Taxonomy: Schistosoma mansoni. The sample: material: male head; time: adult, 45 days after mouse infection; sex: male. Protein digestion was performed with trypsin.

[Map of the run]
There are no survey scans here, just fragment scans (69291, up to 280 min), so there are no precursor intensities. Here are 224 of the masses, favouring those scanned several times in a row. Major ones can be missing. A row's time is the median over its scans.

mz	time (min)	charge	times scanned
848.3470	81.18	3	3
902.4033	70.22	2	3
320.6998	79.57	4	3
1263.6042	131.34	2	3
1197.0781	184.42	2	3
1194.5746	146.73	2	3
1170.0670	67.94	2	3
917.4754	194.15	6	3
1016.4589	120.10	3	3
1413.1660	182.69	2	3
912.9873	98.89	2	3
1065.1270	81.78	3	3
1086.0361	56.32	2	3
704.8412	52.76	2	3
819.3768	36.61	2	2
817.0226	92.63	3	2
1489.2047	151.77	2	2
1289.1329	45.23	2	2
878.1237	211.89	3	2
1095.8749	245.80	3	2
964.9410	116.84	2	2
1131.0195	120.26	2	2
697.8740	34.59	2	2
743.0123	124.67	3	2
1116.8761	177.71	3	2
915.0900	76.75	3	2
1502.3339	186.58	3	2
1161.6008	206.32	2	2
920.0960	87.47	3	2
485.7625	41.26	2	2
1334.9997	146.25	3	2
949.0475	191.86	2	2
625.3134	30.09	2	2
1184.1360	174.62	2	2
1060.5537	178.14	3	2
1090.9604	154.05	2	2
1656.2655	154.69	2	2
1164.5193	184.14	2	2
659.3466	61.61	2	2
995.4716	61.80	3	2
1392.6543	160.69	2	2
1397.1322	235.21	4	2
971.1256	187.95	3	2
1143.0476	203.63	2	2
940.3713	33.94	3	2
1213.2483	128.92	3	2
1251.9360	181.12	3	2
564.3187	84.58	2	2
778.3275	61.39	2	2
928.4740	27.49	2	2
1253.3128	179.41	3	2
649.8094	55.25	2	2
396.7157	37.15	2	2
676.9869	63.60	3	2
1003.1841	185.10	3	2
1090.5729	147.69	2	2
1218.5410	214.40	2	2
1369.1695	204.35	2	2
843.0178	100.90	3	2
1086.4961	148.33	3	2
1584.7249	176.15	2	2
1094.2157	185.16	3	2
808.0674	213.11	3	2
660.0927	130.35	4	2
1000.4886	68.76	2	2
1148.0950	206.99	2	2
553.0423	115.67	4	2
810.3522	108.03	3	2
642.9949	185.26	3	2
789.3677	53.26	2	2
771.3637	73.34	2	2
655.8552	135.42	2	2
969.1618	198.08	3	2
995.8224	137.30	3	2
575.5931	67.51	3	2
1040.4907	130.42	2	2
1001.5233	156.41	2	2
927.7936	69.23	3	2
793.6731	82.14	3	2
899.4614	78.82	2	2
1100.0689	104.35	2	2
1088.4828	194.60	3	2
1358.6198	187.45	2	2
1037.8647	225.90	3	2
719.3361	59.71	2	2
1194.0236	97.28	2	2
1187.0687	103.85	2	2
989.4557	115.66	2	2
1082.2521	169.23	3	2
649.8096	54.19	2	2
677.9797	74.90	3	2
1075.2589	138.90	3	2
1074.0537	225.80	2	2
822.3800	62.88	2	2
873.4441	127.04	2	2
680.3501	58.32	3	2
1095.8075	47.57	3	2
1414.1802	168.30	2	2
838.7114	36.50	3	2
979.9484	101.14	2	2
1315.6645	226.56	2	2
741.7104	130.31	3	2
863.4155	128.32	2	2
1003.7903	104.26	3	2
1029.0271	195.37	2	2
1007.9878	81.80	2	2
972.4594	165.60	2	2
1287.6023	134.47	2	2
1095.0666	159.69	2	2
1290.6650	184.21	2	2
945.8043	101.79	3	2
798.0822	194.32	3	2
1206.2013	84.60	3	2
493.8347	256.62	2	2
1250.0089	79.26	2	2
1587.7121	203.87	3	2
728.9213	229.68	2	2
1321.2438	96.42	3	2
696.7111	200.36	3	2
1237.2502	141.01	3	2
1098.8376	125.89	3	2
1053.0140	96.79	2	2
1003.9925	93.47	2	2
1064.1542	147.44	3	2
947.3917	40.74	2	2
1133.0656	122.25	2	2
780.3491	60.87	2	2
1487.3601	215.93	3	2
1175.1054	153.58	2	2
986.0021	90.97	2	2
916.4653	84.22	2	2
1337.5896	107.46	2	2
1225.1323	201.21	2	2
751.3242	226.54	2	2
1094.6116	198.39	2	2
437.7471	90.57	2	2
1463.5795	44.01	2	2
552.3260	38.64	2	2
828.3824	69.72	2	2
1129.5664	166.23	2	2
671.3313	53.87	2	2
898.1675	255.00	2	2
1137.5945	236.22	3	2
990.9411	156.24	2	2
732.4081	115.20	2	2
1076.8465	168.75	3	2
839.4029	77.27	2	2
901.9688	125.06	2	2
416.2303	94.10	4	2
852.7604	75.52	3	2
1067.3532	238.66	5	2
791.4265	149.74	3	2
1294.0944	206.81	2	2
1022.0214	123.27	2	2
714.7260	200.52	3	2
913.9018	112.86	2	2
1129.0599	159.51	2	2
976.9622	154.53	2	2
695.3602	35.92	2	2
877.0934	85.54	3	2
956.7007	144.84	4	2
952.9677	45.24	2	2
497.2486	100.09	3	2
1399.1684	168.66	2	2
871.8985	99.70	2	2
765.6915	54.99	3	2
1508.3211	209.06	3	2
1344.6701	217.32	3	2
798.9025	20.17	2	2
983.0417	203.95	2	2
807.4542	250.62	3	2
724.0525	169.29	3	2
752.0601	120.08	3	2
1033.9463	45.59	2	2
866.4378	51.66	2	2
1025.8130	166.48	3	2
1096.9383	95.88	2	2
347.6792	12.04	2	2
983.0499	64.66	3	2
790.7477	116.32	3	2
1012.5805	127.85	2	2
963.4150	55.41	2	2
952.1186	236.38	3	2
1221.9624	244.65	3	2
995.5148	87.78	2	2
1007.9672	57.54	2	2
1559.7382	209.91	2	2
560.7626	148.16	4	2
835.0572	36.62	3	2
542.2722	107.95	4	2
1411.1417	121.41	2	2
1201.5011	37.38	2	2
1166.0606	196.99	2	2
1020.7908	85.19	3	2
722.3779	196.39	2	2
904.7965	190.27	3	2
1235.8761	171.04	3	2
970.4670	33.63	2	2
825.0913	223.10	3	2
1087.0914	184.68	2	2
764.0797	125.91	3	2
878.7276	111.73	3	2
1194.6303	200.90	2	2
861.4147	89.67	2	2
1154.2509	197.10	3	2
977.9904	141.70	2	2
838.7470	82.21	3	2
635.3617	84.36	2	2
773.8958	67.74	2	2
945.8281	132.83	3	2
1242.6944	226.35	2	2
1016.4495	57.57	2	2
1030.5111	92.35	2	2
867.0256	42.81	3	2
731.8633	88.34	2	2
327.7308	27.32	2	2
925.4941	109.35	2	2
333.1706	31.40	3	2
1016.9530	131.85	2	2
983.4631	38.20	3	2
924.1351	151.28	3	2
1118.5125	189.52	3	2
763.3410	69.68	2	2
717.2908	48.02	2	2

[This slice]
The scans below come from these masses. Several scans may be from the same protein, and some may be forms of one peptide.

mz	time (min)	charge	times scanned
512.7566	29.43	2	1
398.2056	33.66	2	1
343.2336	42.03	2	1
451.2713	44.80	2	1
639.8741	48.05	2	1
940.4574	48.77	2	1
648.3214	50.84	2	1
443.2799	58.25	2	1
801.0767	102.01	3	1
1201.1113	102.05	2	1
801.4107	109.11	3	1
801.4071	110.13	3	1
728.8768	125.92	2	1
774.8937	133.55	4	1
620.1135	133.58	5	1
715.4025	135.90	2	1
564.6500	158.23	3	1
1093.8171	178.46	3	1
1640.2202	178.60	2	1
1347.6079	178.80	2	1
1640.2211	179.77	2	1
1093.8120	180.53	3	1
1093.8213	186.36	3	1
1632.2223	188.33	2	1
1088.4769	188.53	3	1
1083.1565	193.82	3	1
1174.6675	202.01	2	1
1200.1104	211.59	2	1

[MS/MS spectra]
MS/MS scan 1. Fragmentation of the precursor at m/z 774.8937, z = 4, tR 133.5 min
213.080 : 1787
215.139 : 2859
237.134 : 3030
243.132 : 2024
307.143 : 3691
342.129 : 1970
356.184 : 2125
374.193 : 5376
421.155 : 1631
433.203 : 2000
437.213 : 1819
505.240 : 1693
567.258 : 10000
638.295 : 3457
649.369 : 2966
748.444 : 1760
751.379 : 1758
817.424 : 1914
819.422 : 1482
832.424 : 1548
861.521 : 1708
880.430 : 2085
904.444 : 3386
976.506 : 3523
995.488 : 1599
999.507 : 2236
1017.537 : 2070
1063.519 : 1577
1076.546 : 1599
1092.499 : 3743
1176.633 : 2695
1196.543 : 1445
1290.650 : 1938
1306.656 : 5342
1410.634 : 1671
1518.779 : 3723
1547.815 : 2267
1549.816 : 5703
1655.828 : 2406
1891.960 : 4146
Fragment annotation: 307.143 (y2+ +C[+57.0215]K) | 567.258 (y4+ +PY) | 638.295 (y5+ +A) | 751.379 (y6+ +L) | 880.430 (y7+ +E) | 1092.499 (y9+ +PD) | 1063.519 (y18++) | 237.134 (b2+ +VH) | 374.193 (b3+ +H) | 832.424 (b15++) | 1891.960 (b17+ +ID) | 356.184 (b3-H2O+) | 342.129 (PDE internal) | 421.155 (PYC[+57.0215] internal) | 437.213 (HAID internal)
Candidate: VHHPNLSVSSFHIHAIDIPDELAPYC[+57.0215]K
Est. probability: 90%

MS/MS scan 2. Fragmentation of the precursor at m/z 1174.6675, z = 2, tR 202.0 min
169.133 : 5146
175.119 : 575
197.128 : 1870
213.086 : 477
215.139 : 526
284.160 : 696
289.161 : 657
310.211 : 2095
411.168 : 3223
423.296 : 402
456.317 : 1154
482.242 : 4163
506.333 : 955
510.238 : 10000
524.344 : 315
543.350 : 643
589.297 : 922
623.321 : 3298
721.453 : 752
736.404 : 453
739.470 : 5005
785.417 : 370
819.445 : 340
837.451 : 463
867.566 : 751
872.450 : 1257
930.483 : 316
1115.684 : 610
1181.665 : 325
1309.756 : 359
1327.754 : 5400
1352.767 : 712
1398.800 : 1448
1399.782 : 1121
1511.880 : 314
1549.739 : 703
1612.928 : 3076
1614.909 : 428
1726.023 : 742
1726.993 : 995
Fragment annotation: 456.317 (y4+) | 543.350 (y5+ +S) | 739.470 (y7+ +PV) | 867.566 (y8+ +K) | 1115.684 (y10+ +TF) | 1327.754 (y12+ +PD) | 1398.800 (y13+ +A) | 1511.880 (y14+ +L) | 1612.928 (y15+ +T) | 1726.023 (y16+ +I) | 411.168 (b4+) | 510.238 (b5+ +V) | 623.321 (b6+ +L) | 736.404 (b7+ +I) | 837.451 (b8+ +T) | 721.453 (y7-H2O+) | 1309.756 (y12-H2O+) | 819.445 (b8-H2O+) | 482.242 (a5+) | 169.133 (PV-CO internal) | 197.128 (PV internal) | 213.086 (PD internal) | 215.139 (IT internal) | 284.160 (PVS internal) | 310.211 (LPV internal) | 423.296 (LPVL internal) | 524.344 (PVLIT internal) | 589.297 (PDTFK internal)
Candidate: C[+39.9949]GLPVLITLAPDTFKPVSPVIK
Est. probability: 70%

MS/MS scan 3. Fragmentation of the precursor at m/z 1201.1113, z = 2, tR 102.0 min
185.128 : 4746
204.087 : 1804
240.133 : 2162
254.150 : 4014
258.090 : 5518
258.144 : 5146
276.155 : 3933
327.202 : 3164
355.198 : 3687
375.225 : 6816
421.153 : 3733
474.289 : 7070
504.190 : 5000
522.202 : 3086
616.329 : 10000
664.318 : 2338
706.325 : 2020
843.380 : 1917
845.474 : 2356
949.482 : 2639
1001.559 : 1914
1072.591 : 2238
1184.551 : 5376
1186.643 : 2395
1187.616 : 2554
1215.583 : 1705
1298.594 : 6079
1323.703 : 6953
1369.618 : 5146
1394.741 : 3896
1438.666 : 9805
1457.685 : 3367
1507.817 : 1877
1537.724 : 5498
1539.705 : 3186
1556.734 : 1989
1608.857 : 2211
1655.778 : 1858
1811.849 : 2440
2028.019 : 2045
Fragment annotation: 276.155 (y2+ +EK) | 375.225 (y3+ +V) | 474.289 (y4+ +V) | 845.474 (y8+) | 1001.559 (y10+ +GV) | 1072.591 (y11+ +A) | 1186.643 (y12+ +N) | 1323.703 (y13+ +H) | 1394.741 (y14+ +A) | 1507.817 (y15+ +I) | 1608.857 (y16+ +T) | 185.128 (b2+ +AL) | 1215.583 (b11+) | 1457.685 (b14+ +NAG) | 1556.734 (b15+ +V) | 258.144 (y2-H2O+) | 254.150 (b3-H2O+) | 355.198 (b4-H2O+) | 1539.705 (b15-NH3+) | 1811.849 (b18-NH3+) | 258.090 (PC[+57.0215] internal) | 421.153 (PC[+57.0215]Y internal) | 522.202 (TPC[+57.0215]Y internal) | 706.325 (PC[+57.0215]YTIA internal)
Candidate: ALSTPC[+57.0215]YTIAHNAGVNASVVVEK
Est. probability: 99%

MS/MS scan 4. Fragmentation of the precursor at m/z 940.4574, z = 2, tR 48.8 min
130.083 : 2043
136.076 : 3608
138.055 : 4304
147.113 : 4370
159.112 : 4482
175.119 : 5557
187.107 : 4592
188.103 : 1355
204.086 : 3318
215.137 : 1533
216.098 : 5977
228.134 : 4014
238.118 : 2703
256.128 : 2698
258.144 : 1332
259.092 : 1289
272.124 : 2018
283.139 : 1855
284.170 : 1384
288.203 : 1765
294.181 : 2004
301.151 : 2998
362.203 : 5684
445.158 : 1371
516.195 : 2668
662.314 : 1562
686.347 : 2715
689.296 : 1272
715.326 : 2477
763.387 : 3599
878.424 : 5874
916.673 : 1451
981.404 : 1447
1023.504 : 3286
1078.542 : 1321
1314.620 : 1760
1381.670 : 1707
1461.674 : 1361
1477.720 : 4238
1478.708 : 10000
Fragment annotation: 147.113 (y1+ +K) | 362.203 (y3+ +SQ) | 763.387 (y7+) | 878.424 (y8+ +D) | 1078.542 (y10+ +SI) | 1477.720 (y14+) | 187.107 (b2+ +SV) | 301.151 (b3+ +N) | 258.144 (y2-NH3+) | 283.139 (b3-H2O+) | 159.112 (a2+)
Candidate: SVNTPSTNSIDSQSVSQK with an M+1 precursor
Est. probability: 85%

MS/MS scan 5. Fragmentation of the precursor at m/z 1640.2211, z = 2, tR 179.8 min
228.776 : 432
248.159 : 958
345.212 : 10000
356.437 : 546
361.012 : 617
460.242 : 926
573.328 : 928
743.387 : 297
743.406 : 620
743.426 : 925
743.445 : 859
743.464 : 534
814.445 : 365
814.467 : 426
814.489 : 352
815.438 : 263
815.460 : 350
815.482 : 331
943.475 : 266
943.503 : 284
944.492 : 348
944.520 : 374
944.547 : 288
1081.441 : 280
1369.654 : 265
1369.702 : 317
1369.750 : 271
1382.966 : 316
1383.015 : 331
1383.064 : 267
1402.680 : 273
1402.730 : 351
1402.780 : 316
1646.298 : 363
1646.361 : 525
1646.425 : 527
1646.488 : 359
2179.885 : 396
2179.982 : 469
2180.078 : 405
Fragment annotation: 248.159 (y2+ +TK) | 345.212 (y3+ +P) | 460.242 (y4+ +D) | 573.328 (y5+ +I) | 743.426 (y7+ +GI) | 814.467 (y8+ +A) | 943.503 (y9+ +E)
Candidate: VMGMGQNM[+15.9949]GYDAQNDAYVDM[+15.9949]IEAGIIDPTK
Est. probability: 15%
Lower-ranked matches: VMGM[+15.9949]GQNMGYDAQNDAYVDM[+15.9949]IEAGIIDPTK (prob. 10%); VMGM[+15.9949]GQNM[+15.9949]GYDAQNDAYVDMIEAGIIDPTK (prob. 10%); VM[+15.9949]GMGQNMGYDAQNDAYVDM[+15.9949]IEAGIIDPTK (prob. 10%)

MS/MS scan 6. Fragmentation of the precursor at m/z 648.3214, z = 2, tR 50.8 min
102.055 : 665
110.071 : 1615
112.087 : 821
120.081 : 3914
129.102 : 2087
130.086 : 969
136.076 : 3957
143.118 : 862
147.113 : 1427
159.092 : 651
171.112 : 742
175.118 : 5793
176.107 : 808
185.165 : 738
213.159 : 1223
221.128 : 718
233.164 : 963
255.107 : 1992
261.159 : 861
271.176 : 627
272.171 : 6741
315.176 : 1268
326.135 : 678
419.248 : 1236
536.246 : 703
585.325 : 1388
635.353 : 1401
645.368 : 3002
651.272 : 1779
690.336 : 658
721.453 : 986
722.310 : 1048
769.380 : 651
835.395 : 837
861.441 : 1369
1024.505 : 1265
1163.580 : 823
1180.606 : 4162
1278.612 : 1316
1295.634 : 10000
Fragment annotation: 175.118 (y1+ +R) | 645.368 (y6+) | 861.441 (y8+ +TD) | 1024.505 (y9+ +Y) | 1180.606 (y10+ +R) | 536.246 (b4+) | 651.272 (b5+ +D) | 722.310 (b6+ +A) | 835.395 (b7+ +L) | 1163.580 (y10-NH3+) | 255.107 (b2-NH3+) | 1295.634 (prec+) | 112.087 (R-NH3 immonium) | 136.076 (Y immonium)
Candidate: DRYTDALNATR
Est. probability: 99%

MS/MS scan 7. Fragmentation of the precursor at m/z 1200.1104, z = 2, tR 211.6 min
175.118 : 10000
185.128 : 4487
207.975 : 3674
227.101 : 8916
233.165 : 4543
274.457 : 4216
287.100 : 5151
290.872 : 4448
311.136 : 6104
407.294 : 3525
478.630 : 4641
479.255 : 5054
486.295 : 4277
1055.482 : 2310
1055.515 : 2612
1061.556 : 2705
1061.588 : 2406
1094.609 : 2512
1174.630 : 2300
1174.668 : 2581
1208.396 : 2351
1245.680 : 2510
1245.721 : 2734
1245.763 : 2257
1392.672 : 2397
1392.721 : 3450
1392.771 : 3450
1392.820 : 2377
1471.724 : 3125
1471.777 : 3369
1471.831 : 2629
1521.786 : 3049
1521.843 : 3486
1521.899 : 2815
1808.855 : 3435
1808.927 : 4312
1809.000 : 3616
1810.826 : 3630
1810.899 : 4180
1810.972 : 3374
Fragment annotation: none
Candidate: unknown

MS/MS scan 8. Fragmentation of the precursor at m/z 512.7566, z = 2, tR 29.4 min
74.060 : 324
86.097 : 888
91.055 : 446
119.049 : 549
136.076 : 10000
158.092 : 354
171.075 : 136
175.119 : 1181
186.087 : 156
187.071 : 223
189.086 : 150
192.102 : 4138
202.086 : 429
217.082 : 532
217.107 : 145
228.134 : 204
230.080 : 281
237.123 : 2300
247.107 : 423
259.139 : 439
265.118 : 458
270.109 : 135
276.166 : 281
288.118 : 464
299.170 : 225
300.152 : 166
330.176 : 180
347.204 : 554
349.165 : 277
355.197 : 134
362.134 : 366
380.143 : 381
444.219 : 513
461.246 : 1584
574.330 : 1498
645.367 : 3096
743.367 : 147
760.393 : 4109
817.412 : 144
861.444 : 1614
Against scan 6, this peptide measures about 271.13 Da lighter. The peaks in common include scan 6's y1+, y6+ and y8+. Moved by the same mass: that scan's b4+ to 265.118 (b2+ here), b5+ to 380.143 (b3+ here).
Fragment annotation: 175.119 (y1+ +R) | 276.166 (y2+ +T) | 347.204 (y3+ +A) | 461.246 (y4+ +N) | 574.330 (y5+ +L) | 645.367 (y6+ +A) | 760.393 (y7+ +D) | 861.444 (y8+ +T) | 265.118 (b2+ +YT) | 380.143 (b3+ +D) | 158.092 (y1-NH3+) | 259.139 (y2-NH3+) | 330.176 (y3-NH3+) | 444.219 (y4-NH3+) | 743.367 (y7-NH3+) | 247.107 (b2-H2O+) | 362.134 (b3-H2O+) | 237.123 (a2+) | 186.087 (NA internal) | 187.071 (DA internal) | 189.086 (TD-CO internal) | 217.082 (TD internal) | 228.134 (LN internal) | 270.109 (TDA-H2O internal) | 288.118 (TDA internal) | 299.170 (ALN internal) | 74.060 (T immonium) | 86.097 (L/I immonium) | 136.076 (Y immonium)
Candidate: YTDALNATR
Est. probability: 99%

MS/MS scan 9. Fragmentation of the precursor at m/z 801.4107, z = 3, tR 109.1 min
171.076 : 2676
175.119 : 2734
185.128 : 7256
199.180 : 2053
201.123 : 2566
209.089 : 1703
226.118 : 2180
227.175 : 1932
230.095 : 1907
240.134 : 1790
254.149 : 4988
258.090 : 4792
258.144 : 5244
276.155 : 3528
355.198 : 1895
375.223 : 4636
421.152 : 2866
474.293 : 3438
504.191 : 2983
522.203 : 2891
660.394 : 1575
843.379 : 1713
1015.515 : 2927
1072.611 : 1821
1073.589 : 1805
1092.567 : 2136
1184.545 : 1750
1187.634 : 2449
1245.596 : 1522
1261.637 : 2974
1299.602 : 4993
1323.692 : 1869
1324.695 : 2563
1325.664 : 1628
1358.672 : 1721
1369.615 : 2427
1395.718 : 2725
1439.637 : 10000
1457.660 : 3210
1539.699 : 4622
Fragment annotation: 276.155 (y2+ +EK) | 375.223 (y3+ +V) | 474.293 (y4+ +V) | 660.394 (y6+ +SV) | 1072.611 (y11+) | 1187.634 (y12+ +N[+0.9840]) | 1324.695 (y13+ +H) | 1395.718 (y14+ +A) | 1015.515 (y19++) | 185.128 (b2+ +AL) | 258.144 (y2-H2O+) | 254.149 (b3-H2O+) | 355.198 (b4-H2O+) | 1539.699 (b15-H2O+) | 201.123 (LS internal) | 230.095 (PC[+57.0215]-CO internal) | 258.090 (PC[+57.0215] internal) | 421.152 (PC[+57.0215]Y internal) | 522.203 (TPC[+57.0215]Y internal)
Candidate: ALSTPC[+57.0215]YTIAHN[+0.9840]AGVNASVVVEK
Est. probability: 45%
Lower-ranked matches: ALSTPC[+57.0215]YTIAHNAGVN[+0.9840]ASVVVEK (prob. 40%)

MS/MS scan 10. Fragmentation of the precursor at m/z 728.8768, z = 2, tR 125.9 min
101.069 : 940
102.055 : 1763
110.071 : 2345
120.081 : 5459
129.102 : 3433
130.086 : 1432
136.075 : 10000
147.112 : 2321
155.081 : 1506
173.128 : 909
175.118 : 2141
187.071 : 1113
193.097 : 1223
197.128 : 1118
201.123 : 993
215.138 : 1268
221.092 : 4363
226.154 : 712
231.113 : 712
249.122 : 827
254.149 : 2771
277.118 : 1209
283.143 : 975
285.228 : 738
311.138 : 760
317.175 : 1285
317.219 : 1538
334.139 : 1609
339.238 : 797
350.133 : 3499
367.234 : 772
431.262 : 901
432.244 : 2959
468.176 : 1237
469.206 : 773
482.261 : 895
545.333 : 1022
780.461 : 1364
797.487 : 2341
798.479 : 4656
Fragment annotation: 147.112 (y1+ +K) | 317.219 (y3+ +GL) | 431.262 (y4+ +N) | 797.487 (y8+) | 221.092 (b2+ +YG) | 350.133 (b3+ +E) | 129.102 (y1-H2O+) | 130.086 (y1-NH3+) | 780.461 (y8-NH3+) | 193.097 (a2+) | 155.081 (PG internal) | 187.071 (GE internal) | 249.122 (EF-CO internal) | 254.149 (PGV internal) | 277.118 (EF internal) | 283.143 (FY-CO internal) | 311.138 (FY internal) | 334.139 (GEF internal) | 367.234 (PGVI internal) | 102.055 (E immonium) | 120.081 (F immonium) | 136.075 (Y immonium)
Candidate: YGEFYPGVINGLK
Est. probability: 99%

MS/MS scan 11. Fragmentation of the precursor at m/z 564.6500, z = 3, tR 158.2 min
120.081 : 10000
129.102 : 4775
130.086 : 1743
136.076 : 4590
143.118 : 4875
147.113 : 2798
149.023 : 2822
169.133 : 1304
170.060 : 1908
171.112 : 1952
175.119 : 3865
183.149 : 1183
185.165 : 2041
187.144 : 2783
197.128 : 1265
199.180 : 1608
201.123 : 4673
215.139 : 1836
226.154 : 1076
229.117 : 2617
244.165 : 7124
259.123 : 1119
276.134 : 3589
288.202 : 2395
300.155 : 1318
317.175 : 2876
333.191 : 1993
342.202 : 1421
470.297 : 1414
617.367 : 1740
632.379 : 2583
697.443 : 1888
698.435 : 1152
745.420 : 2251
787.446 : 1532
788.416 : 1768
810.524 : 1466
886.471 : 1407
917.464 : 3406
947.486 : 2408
Fragment annotation: 147.113 (y1+ +K) | 244.165 (y2+ +P) | 632.379 (y5+ +FQI) | 470.297 (b4+) | 617.367 (b5+ +F) | 947.486 (b8+ +SQD) | 129.102 (y1-H2O+) | 130.086 (y1-NH3+) | 226.154 (y2-H2O+) | 169.133 (b3-H2O++) | 342.202 (LLD internal) | 120.081 (F immonium)
Candidate: KLLDFSQDIFQIPK
Est. probability: 90%

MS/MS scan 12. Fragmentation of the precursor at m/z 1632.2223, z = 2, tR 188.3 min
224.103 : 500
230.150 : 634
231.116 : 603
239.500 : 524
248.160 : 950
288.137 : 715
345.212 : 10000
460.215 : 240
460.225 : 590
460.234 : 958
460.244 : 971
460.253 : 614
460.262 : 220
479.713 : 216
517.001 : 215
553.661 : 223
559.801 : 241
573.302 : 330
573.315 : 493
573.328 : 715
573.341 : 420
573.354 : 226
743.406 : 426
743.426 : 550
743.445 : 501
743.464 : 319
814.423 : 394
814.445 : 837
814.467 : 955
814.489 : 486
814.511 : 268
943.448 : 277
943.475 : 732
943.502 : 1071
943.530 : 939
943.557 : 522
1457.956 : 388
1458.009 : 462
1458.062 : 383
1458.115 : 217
Fragment annotation: 248.160 (y2+ +TK) | 345.212 (y3+ +P) | 460.244 (y4+ +D) | 573.328 (y5+ +I) | 743.426 (y7+ +GI) | 814.467 (y8+ +A) | 943.502 (y9+ +E) | 231.116 (b2+ +VM) | 288.137 (b3+ +G) | 230.150 (y2-H2O+)
Candidate: VMGMGQNMGYDAQNDAYVDM[+15.9949]IEAGIIDPTK
Est. probability: 40%
Lower-ranked matches: VMGMGQNM[+15.9949]GYDAQNDAYVDMIEAGIIDPTK (prob. 35%); VMGM[+15.9949]GQNMGYDAQNDAYVDMIEAGIIDPTK (prob. 15%)

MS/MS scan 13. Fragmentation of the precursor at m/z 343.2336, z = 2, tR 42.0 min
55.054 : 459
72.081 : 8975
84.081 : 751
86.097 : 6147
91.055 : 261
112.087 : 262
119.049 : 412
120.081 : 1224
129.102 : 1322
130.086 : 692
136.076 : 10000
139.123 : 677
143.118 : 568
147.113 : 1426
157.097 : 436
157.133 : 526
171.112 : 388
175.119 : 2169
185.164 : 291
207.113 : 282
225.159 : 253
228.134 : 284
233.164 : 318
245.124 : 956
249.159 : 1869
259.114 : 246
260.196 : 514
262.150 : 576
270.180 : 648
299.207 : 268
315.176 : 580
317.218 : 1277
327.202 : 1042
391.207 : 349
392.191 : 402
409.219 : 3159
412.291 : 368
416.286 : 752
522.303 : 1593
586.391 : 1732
Fragment annotation: 147.113 (y1+ +K) | 260.196 (y2+ +I) | 317.218 (y3+ +G) | 416.286 (y4+ +V) | 586.391 (y6+ +GL) | 157.097 (b2+ +VG) | 270.180 (b3+ +L) | 130.086 (y1-NH3+) | 299.207 (y3-H2O+) | 129.102 (a2+) | 143.118 (GL-CO internal) | 171.112 (GL internal) | 327.202 (GLVG internal) | 72.081 (V immonium) | 84.081 (K-NH3 immonium) | 86.097 (L/I immonium)
Candidate: VGLVGIK
Est. probability: 99%

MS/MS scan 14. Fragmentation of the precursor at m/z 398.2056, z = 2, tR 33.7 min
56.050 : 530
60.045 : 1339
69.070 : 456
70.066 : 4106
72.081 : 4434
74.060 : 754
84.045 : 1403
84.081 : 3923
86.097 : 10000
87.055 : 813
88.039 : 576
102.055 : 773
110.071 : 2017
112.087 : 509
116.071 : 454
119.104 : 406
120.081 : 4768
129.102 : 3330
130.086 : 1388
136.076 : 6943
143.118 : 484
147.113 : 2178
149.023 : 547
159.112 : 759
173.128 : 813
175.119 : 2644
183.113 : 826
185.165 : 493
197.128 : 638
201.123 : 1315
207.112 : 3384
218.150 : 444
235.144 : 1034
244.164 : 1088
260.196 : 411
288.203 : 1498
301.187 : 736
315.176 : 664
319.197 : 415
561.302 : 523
Fragment annotation: 147.113 (y1+ +K) | 244.164 (y2+ +P) | 301.187 (y3+ +G) | 561.302 (y5+ +YP) | 129.102 (y1-H2O+) | 130.086 (y1-NH3+) | 60.045 (a1+) | 207.112 (a2+) | 70.066 (P immonium) | 84.081 (K-NH3 immonium) | 120.081 (F immonium) | 136.076 (Y immonium)
Candidate: SFYPGPK
Est. probability: 98%

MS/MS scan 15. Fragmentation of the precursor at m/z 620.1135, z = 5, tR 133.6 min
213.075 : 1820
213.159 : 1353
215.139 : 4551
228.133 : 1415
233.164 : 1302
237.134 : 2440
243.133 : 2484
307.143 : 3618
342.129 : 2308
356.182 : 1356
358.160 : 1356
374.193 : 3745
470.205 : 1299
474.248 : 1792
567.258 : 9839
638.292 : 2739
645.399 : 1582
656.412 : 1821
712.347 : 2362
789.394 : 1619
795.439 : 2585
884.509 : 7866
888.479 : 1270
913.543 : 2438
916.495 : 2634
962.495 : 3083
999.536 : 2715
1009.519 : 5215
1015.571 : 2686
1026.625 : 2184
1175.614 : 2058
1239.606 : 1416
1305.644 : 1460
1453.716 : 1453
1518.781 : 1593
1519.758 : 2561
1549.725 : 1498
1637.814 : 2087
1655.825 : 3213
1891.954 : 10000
Same neutral mass as scan 1, in a different charge state and at about the same time. Recurring here: that scan's b2+, b3+, b17+, y2+, y4+ and y5+.
Fragment annotation: 307.143 (y2+ +C[+57.0215]K) | 470.205 (y3+ +Y) | 567.258 (y4+ +P) | 638.292 (y5+ +A) | 237.134 (b2+ +VH) | 374.193 (b3+ +H) | 1891.954 (b17+) | 356.182 (b3-H2O+) | 342.129 (PDE internal) | 358.160 (DEL internal)
Candidate: VHHPNLSVSSFHIHAIDIPDELAPYC[+57.0215]K
Est. probability: 90%

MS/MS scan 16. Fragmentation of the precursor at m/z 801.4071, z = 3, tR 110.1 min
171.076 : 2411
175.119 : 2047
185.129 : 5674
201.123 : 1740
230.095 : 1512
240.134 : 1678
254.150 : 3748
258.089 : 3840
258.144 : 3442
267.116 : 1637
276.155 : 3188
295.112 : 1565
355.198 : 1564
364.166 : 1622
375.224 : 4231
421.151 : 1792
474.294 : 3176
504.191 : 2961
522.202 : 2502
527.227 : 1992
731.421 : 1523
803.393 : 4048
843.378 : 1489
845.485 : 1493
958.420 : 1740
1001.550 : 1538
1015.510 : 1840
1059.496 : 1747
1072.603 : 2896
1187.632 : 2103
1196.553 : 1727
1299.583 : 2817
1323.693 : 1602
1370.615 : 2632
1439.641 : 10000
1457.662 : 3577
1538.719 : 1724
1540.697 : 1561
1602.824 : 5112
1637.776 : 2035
Against scan 3, the neutral mass is about 0.99 Da heavier. The peaks in common include that scan's b2+, y2+, y3+, y4+, y8+, y10+ and y11+. Shifted by that mass: that scan's y12+ to 1187.632.
Fragment annotation: 276.155 (y2+ +EK) | 375.224 (y3+ +V) | 474.294 (y4+ +V) | 731.421 (y7+ +ASV) | 845.485 (y8+ +N) | 1001.550 (y10+ +GV) | 1072.603 (y11+ +A) | 1187.632 (y12+ +N[+0.9840]) | 1015.510 (y19++) | 185.129 (b2+ +AL) | 258.144 (y2-H2O+) | 254.150 (b3-H2O+) | 355.198 (b4-H2O+) | 1540.697 (b15-NH3+) | 522.202 (TPC[+57.0215]Y internal)
Candidate: ALSTPC[+57.0215]YTIAHN[+0.9840]AGVNASVVVEK
Est. probability: 85%

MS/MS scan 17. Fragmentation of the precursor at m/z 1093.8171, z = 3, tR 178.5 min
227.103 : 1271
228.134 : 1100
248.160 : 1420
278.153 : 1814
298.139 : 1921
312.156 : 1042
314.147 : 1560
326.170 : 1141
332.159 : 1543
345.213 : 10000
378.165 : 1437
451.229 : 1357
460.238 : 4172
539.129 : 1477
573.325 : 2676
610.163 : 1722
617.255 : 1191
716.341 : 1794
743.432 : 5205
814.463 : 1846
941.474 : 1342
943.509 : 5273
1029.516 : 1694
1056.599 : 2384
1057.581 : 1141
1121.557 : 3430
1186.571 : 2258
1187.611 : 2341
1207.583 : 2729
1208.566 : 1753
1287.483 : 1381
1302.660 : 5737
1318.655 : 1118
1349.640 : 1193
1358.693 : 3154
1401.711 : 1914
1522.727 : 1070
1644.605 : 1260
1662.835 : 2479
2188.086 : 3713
Fragment annotation: 248.160 (y2+ +TK) | 345.213 (y3+ +P) | 460.238 (y4+ +D) | 573.325 (y5+ +I) | 743.432 (y7+ +GI) | 814.463 (y8+ +A) | 943.509 (y9+ +E) | 1056.599 (y10+ +I) | 1302.660 (y12+ +DM) | 1401.711 (y13+ +V) | 1287.483 (b12+) | 1644.605 (b15+ +QND) | 314.147 (AQN internal) | 326.170 (IDP internal) | 378.165 (YVD internal)
Candidate: VMGM[+15.9949]GQNM[+15.9949]GYDAQNDAYVDMIEAGIIDPTK
Est. probability: 35%
Lower-ranked matches: VM[+15.9949]GMGQNM[+15.9949]GYDAQNDAYVDMIEAGIIDPTK (prob. 30%); VM[+15.9949]GM[+15.9949]GQNMGYDAQNDAYVDMIEAGIIDPTK (prob. 25%)

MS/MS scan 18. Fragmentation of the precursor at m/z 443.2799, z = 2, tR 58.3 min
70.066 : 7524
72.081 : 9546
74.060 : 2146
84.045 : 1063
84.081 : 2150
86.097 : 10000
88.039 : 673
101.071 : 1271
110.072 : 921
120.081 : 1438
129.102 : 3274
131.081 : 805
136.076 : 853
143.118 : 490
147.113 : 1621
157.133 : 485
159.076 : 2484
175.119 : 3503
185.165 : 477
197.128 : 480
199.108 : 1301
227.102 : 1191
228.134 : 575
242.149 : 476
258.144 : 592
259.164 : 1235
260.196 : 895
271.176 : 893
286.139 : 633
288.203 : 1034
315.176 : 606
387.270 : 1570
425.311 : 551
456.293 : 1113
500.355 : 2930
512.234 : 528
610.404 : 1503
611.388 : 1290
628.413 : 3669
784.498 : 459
Fragment annotation: 175.119 (y1+ +R) | 288.203 (y2+ +L) | 387.270 (y3+ +V) | 500.355 (y4+ +I) | 628.413 (y5+ +Q) | 784.498 (y7+ +GV) | 159.076 (b2+ +TG) | 258.144 (b3+ +V) | 271.176 (y2-NH3+) | 611.388 (y5-NH3+) | 74.060 (a1+) | 131.081 (a2+) | 228.134 (VQ internal) | 242.149 (QI internal) | 72.081 (V immonium) | 84.045 (Q-NH3 immonium) | 86.097 (L/I immonium) | 101.071 (Q immonium)
Candidate: TGVQIVLR
Est. probability: 99%

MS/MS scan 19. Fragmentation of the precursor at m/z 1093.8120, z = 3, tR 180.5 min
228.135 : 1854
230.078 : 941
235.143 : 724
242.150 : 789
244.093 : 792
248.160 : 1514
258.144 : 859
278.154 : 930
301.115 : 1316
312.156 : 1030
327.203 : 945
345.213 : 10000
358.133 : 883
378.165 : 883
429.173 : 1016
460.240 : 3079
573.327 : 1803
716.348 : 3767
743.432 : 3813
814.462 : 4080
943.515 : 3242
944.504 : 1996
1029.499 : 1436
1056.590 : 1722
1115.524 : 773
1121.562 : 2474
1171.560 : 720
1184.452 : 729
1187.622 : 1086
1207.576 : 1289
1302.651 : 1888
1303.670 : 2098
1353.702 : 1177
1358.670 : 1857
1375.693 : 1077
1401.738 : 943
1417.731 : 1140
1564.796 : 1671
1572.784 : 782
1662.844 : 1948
Fragment annotation: 248.160 (y2+ +TK) | 345.213 (y3+ +P) | 460.240 (y4+ +D) | 573.327 (y5+ +I) | 743.432 (y7+ +GI) | 814.462 (y8+ +A) | 943.515 (y9+ +E) | 1056.590 (y10+ +I) | 1187.622 (y11+ +M) | 1302.651 (y12+ +D) | 1401.738 (y13+ +V) | 1564.796 (y14+ +Y) | 1171.560 (y21++) | 327.203 (y3-H2O+) | 230.078 (ND internal) | 242.150 (AGI internal) | 301.115 (NDA internal) | 358.133 (QND internal) | 378.165 (YVD internal) | 429.173 (DAQN internal)
Candidate: VMGM[+15.9949]GQNM[+15.9949]GYDAQNDAYVDMIEAGIIDPTK
Est. probability: 35%
Lower-ranked matches: VM[+15.9949]GMGQNM[+15.9949]GYDAQNDAYVDMIEAGIIDPTK (prob. 30%); VM[+15.9949]GM[+15.9949]GQNMGYDAQNDAYVDMIEAGIIDPTK (prob. 25%)

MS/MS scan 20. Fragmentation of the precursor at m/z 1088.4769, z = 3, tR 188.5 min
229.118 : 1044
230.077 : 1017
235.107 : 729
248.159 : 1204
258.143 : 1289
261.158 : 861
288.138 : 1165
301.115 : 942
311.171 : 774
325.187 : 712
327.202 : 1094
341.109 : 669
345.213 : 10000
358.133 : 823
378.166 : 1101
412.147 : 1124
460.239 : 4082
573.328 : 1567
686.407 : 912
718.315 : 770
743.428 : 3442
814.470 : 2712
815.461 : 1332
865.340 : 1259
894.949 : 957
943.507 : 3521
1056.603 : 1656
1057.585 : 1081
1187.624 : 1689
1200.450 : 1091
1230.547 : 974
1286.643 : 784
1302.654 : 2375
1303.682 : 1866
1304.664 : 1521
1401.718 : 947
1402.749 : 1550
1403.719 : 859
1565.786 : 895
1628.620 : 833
Fragment annotation: 248.159 (y2+ +TK) | 345.213 (y3+ +P) | 460.239 (y4+ +D) | 573.328 (y5+ +I) | 686.407 (y6+ +I) | 743.428 (y7+ +G) | 814.470 (y8+ +A) | 943.507 (y9+ +E) | 1056.603 (y10+ +I) | 1187.624 (y11+ +M) | 1302.654 (y12+ +D) | 1401.718 (y13+ +V) | 288.138 (b3+ +VMG) | 718.315 (b7+) | 865.340 (b8+ +M[+15.9949]) | 1200.450 (b11+ +GYD) | 1628.620 (b15+) | 327.202 (y3-H2O+) | 229.118 (ID internal) | 230.077 (ND internal) | 235.107 (AY internal) | 301.115 (NDA internal) | 358.133 (QND internal) | 378.166 (YVD internal)
Candidate: VMGMGQNM[+15.9949]GYDAQNDAYVDMIEAGIIDPTK
Est. probability: 55%
Lower-ranked matches: VMGM[+15.9949]GQNMGYDAQNDAYVDMIEAGIIDPTK (prob. 30%)

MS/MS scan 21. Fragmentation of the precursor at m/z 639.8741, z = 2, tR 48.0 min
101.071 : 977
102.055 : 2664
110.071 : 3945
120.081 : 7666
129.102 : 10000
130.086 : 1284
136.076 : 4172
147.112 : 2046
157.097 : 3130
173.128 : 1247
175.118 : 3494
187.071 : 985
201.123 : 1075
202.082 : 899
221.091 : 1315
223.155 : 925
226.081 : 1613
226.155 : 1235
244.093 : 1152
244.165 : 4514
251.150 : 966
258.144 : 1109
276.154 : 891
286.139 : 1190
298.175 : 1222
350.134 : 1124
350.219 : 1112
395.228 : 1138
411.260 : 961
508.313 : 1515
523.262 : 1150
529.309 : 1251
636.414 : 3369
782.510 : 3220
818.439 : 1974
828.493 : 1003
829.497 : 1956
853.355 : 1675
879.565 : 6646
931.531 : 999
Fragment annotation: 147.112 (y1+ +K) | 244.165 (y2+ +P) | 782.510 (y7+) | 879.565 (y8+ +P) | 157.097 (b2+ +GV) | 286.139 (b3+ +E) | 130.086 (y1-NH3+) | 226.155 (y2-H2O+) | 129.102 (a2+) | 258.144 (a3+) | 298.175 (PSI internal) | 395.228 (PPSI internal) | 411.260 (PSIL internal) | 508.313 (PPSIL internal) | 102.055 (E immonium)
Candidate: GVENPPSILKPK
Est. probability: 99%

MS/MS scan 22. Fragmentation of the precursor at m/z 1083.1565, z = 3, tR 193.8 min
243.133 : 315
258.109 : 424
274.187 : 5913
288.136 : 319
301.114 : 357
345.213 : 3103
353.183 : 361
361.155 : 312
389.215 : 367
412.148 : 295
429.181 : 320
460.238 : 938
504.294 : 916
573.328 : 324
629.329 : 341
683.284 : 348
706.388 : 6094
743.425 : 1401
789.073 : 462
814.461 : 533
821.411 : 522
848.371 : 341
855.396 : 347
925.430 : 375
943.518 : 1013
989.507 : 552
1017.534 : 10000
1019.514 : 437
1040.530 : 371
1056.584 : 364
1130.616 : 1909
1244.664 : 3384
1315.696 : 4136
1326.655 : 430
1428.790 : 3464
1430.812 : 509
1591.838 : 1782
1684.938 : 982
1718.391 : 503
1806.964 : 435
Fragment annotation: 345.213 (y3+ +PTK) | 460.238 (y4+ +D) | 573.328 (y5+ +I) | 743.425 (y7+ +GI) | 814.461 (y8+ +A) | 943.518 (y9+ +E) | 1056.584 (y10+ +I) | 288.136 (b3+ +VMG)
Candidate: VMGMGQNMGYDAQNDAYVDMIEAGIIDPTK
Est. probability: 90%
Probable co-eluting peptide: GGVM[+15.9949]SQYLANLPVDGFIDVR, 2+, precursor 1084.05. Ions: 274.187 (y2+) | 361.155 (b4+) | 389.215 (y3+) | 706.388 (y6+) | 821.411 (y7+) | 1017.534 (y9+) | 1130.616 (y10+) | 1244.664 (y11+) | 1315.696 (y12+) | 1591.838 (y14+)

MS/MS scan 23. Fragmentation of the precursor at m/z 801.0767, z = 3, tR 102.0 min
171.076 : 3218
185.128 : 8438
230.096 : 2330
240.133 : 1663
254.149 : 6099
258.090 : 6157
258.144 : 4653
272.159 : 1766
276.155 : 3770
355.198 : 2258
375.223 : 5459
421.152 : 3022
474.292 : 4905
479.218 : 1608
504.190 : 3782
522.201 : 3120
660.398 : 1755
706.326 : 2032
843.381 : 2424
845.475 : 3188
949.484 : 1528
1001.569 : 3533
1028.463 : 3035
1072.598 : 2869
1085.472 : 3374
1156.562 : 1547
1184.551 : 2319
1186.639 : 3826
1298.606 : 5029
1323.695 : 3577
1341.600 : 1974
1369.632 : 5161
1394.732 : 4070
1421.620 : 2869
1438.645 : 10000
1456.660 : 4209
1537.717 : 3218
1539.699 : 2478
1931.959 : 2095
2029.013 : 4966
The same neutral mass as scan 3, at another charge and at about the same time. Recurring here: that scan's y3+, y4+, y8+, y10+, y11+, y12+, y13+ and y14+.
Fragment annotation: 276.155 (y2+ +EK) | 375.223 (y3+ +V) | 474.292 (y4+ +V) | 660.398 (y6+ +SV) | 845.475 (y8+ +NA) | 1001.569 (y10+ +GV) | 1072.598 (y11+ +A) | 1186.639 (y12+ +N) | 1323.695 (y13+ +H) | 1394.732 (y14+ +A) | 1931.959 (y18+) | 2029.013 (y19+ +P) | 185.128 (b2+ +AL) | 272.159 (b3+ +S) | 258.144 (y2-H2O+) | 254.149 (b3-H2O+) | 355.198 (b4-H2O+) | 230.096 (PC[+57.0215]-CO internal) | 258.090 (PC[+57.0215] internal) | 421.152 (PC[+57.0215]Y internal) | 522.201 (TPC[+57.0215]Y internal) | 706.326 (PC[+57.0215]YTIA internal)
Candidate: ALSTPC[+57.0215]YTIAHNAGVNASVVVEK
Est. probability: 99%

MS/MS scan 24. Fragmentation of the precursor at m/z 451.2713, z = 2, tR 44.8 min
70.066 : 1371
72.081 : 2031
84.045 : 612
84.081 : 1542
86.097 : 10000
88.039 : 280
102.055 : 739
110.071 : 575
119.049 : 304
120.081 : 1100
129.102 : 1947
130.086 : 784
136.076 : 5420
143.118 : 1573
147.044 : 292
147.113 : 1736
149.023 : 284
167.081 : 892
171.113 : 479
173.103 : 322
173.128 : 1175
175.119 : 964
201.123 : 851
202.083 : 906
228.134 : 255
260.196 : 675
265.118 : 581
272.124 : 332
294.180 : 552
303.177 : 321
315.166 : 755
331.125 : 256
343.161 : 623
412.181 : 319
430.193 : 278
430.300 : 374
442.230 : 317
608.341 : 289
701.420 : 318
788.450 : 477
Fragment annotation: 147.113 (y1+ +K) | 260.196 (y2+ +I) | 430.300 (y4+ +AV) | 701.420 (y7+ +N[+0.9840]GV) | 788.450 (y8+ +S) | 201.123 (b2+ +LS) | 129.102 (y1-H2O+) | 130.086 (y1-NH3+) | 173.128 (a2+) | 143.118 (VA-CO internal) | 171.113 (VA internal) | 228.134 (GVA internal) | 272.124 (N[+0.9840]GV internal) | 343.161 (N[+0.9840]GVA internal) | 72.081 (V immonium) | 84.081 (K-NH3 immonium) | 86.097 (L/I immonium)
Candidate: LSN[+0.9840]GVAVIK
Est. probability: 60%
Lower-ranked matches: LSKSEPIK (prob. 20%)

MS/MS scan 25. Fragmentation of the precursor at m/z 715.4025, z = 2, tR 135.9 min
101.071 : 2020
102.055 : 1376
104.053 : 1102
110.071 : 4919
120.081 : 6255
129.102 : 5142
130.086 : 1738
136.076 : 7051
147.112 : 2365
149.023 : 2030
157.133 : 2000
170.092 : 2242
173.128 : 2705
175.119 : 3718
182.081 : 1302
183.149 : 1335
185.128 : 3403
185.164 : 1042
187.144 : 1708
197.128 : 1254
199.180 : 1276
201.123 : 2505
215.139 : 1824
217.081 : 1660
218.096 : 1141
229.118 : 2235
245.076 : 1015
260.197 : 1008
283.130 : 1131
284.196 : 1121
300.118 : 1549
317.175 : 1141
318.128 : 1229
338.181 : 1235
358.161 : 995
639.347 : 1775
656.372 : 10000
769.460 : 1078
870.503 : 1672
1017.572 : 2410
Fragment annotation: 175.119 (y1+ +R) | 656.372 (y6+) | 769.460 (y7+ +L) | 870.503 (y8+ +T) | 1017.572 (y9+ +F) | 185.128 (b2+ +AL) | 284.196 (b3+ +V) | 639.347 (y6-NH3+) | 157.133 (a2+) | 102.055 (E immonium) | 120.081 (F immonium)
Candidate: ALVEFTLPPSSLR
Est. probability: 99%

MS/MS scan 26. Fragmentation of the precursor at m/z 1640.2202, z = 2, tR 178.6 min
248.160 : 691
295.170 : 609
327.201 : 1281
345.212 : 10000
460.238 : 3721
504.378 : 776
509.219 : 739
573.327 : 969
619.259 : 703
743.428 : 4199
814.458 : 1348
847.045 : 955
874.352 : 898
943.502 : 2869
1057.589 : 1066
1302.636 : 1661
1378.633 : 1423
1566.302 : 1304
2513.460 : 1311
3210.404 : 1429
Fragment annotation: 248.160 (y2+ +TK) | 345.212 (y3+ +P) | 460.238 (y4+ +D) | 573.327 (y5+ +I) | 743.428 (y7+ +GI) | 814.458 (y8+ +A) | 943.502 (y9+ +E) | 1302.636 (y12+ +DMI) | 327.201 (y3-H2O+) | 874.352 (b9-CH4SO+)
Candidate: VMGM[+15.9949]GQNM[+15.9949]GYDAQNDAYVDMIEAGIIDPTK
Est. probability: 30%
Lower-ranked matches: VM[+15.9949]GMGQNM[+15.9949]GYDAQNDAYVDMIEAGIIDPTK (prob. 25%); VM[+15.9949]GM[+15.9949]GQNMGYDAQNDAYVDMIEAGIIDPTK (prob. 25%)

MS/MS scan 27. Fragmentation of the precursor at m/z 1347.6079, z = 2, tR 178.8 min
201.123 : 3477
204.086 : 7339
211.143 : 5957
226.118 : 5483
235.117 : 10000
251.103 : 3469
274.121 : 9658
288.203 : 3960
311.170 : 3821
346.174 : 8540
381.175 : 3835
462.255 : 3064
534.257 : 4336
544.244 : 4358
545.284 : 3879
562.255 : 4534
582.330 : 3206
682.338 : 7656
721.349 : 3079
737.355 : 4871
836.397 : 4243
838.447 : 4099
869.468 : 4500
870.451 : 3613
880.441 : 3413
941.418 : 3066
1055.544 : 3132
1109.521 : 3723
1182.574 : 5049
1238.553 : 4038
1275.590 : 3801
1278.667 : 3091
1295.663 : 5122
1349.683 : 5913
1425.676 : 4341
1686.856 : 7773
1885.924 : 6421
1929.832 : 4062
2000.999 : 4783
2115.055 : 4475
Fragment annotation: none
Candidate: no confident match

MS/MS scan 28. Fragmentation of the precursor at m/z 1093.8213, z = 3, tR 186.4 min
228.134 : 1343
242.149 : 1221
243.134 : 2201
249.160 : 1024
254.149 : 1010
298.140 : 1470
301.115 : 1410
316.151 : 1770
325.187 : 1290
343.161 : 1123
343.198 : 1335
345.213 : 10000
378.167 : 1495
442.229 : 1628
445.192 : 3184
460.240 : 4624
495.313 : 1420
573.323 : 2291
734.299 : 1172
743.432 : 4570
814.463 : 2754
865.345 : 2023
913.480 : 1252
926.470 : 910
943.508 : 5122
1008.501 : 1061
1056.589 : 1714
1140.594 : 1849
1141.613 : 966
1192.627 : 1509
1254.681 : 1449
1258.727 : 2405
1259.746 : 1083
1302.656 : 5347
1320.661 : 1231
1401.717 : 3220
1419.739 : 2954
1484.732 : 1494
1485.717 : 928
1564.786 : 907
Fragment annotation: 345.213 (y3+ +PTK) | 460.240 (y4+ +D) | 573.323 (y5+ +I) | 743.432 (y7+ +GI) | 814.463 (y8+ +A) | 943.508 (y9+ +E) | 1056.589 (y10+ +I) | 1302.656 (y12+ +DM) | 1401.717 (y13+ +V) | 1564.786 (y14+ +Y) | 734.299 (b7+) | 442.229 (y4-H2O+) | 926.470 (y9-NH3+) | 242.149 (AGI internal) | 243.134 (IE internal) | 301.115 (NDA internal) | 378.167 (YVD internal)
Candidate: VMGM[+15.9949]GQNM[+15.9949]GYDAQNDAYVDMIEAGIIDPTK
Est. probability: 45%
Lower-ranked matches: VM[+15.9949]GMGQNM[+15.9949]GYDAQNDAYVDMIEAGIIDPTK (prob. 40%)

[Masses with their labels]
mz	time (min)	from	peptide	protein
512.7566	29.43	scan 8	YTDALNATR	Heat shock protein HSP60, putative (A0A3Q0KC41)
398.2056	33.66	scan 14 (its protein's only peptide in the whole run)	SFYPGPK	Circulating cathodic antigen (O02197) (rests on one peptide)
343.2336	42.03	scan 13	VGLVGIK	Fragile X related 1, frx1 (G4VBN1)
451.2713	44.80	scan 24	LSN[+0.9840]GVAVIK (uncertain)	Heat shock protein HSP60, putative (A0A3Q0KC41), if the peptide is right
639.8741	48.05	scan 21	GVENPPSILKPK	Fragile X related 1, frx1 (G4VBN1)
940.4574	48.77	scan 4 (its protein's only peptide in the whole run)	SVNTPSTNSIDSQSVSQK with an M+1 precursor	Circulating cathodic antigen (O02197) (rests on one peptide)
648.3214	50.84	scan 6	DRYTDALNATR	Heat shock protein HSP60, putative (A0A3Q0KC41)
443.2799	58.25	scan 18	TGVQIVLR	Heat shock protein HSP60, putative (A0A3Q0KC41)
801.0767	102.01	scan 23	ALSTPC[+57.0215]YTIAHNAGVNASVVVEK	Heat shock protein HSP60, putative (A0A3Q0KC41)
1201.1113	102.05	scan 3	ALSTPC[+57.0215]YTIAHNAGVNASVVVEK	Heat shock protein HSP60, putative (A0A3Q0KC41)
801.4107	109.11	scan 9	ALSTPC[+57.0215]YTIAHN[+0.9840]AGVNASVVVEK (site uncertain)	Heat shock protein HSP60, putative (A0A3Q0KC41)
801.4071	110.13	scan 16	ALSTPC[+57.0215]YTIAHN[+0.9840]AGVNASVVVEK	Heat shock protein HSP60, putative (A0A3Q0KC41)
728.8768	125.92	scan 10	YGEFYPGVINGLK	Fragile X related 1, frx1 (G4VBN1)
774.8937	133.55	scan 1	VHHPNLSVSSFHIHAIDIPDELAPYC[+57.0215]K	Fragile X related 1, frx1 (G4VBN1)
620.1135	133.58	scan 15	VHHPNLSVSSFHIHAIDIPDELAPYC[+57.0215]K	Fragile X related 1, frx1 (G4VBN1)
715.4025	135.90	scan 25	ALVEFTLPPSSLR	Fragile X related 1, frx1 (G4VBN1)
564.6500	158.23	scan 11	KLLDFSQDIFQIPK	Fragile X related 1, frx1 (G4VBN1)
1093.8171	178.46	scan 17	VMGM[+15.9949]GQNM[+15.9949]GYDAQNDAYVDMIEAGIIDPTK (site uncertain)	Heat shock protein HSP60, putative (A0A3Q0KC41)
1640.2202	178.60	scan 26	VMGM[+15.9949]GQNM[+15.9949]GYDAQNDAYVDMIEAGIIDPTK (site uncertain)	Heat shock protein HSP60, putative (A0A3Q0KC41)
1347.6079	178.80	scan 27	unknown	-
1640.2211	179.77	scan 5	VMGMGQNM[+15.9949]GYDAQNDAYVDM[+15.9949]IEAGIIDPTK (only a guess)	Heat shock protein HSP60, putative (A0A3Q0KC41), if the peptide is right
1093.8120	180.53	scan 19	VMGM[+15.9949]GQNM[+15.9949]GYDAQNDAYVDMIEAGIIDPTK (site uncertain)	Heat shock protein HSP60, putative (A0A3Q0KC41)
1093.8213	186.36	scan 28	VMGM[+15.9949]GQNM[+15.9949]GYDAQNDAYVDMIEAGIIDPTK (site uncertain)	Heat shock protein HSP60, putative (A0A3Q0KC41)
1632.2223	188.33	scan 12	VMGMGQNMGYDAQNDAYVDM[+15.9949]IEAGIIDPTK (site uncertain)	Heat shock protein HSP60, putative (A0A3Q0KC41)
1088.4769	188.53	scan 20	VMGMGQNM[+15.9949]GYDAQNDAYVDMIEAGIIDPTK (site uncertain)	Heat shock protein HSP60, putative (A0A3Q0KC41)
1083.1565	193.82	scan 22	VMGMGQNMGYDAQNDAYVDMIEAGIIDPTK	Heat shock protein HSP60, putative (A0A3Q0KC41)
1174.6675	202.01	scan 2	C[+39.9949]GLPVLITLAPDTFKPVSPVIK (uncertain)	Fragile X related 1, frx1 (G4VBN1), if the peptide is right
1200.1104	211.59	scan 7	unknown	-

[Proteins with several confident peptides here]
- Scans 1, 10, 11, 13, 15, 21 and 25: 6 peptides of Fragile X related 1, frx1 (G4VBN1). These scans cover residues 16-28, 45-57, 166-192, 347-360, 381-387 and 432-443 of its 598 residues. Scan 2 may belong here too.
- Scans 3, 6, 8, 9, 12, 16, 17, 18, 19, 20, 22, 23, 26 and 28: 5 peptides of Heat shock protein HSP60, putative (A0A3Q0KC41). These scans cover residues 417-427 and 461-521 of its 572 residues. Scans 5 and 24 may belong here too.
- Scans 4 and 14: 2 peptides of Circulating cathodic antigen (O02197). These scans cover residues 146-170 of its 347 residues.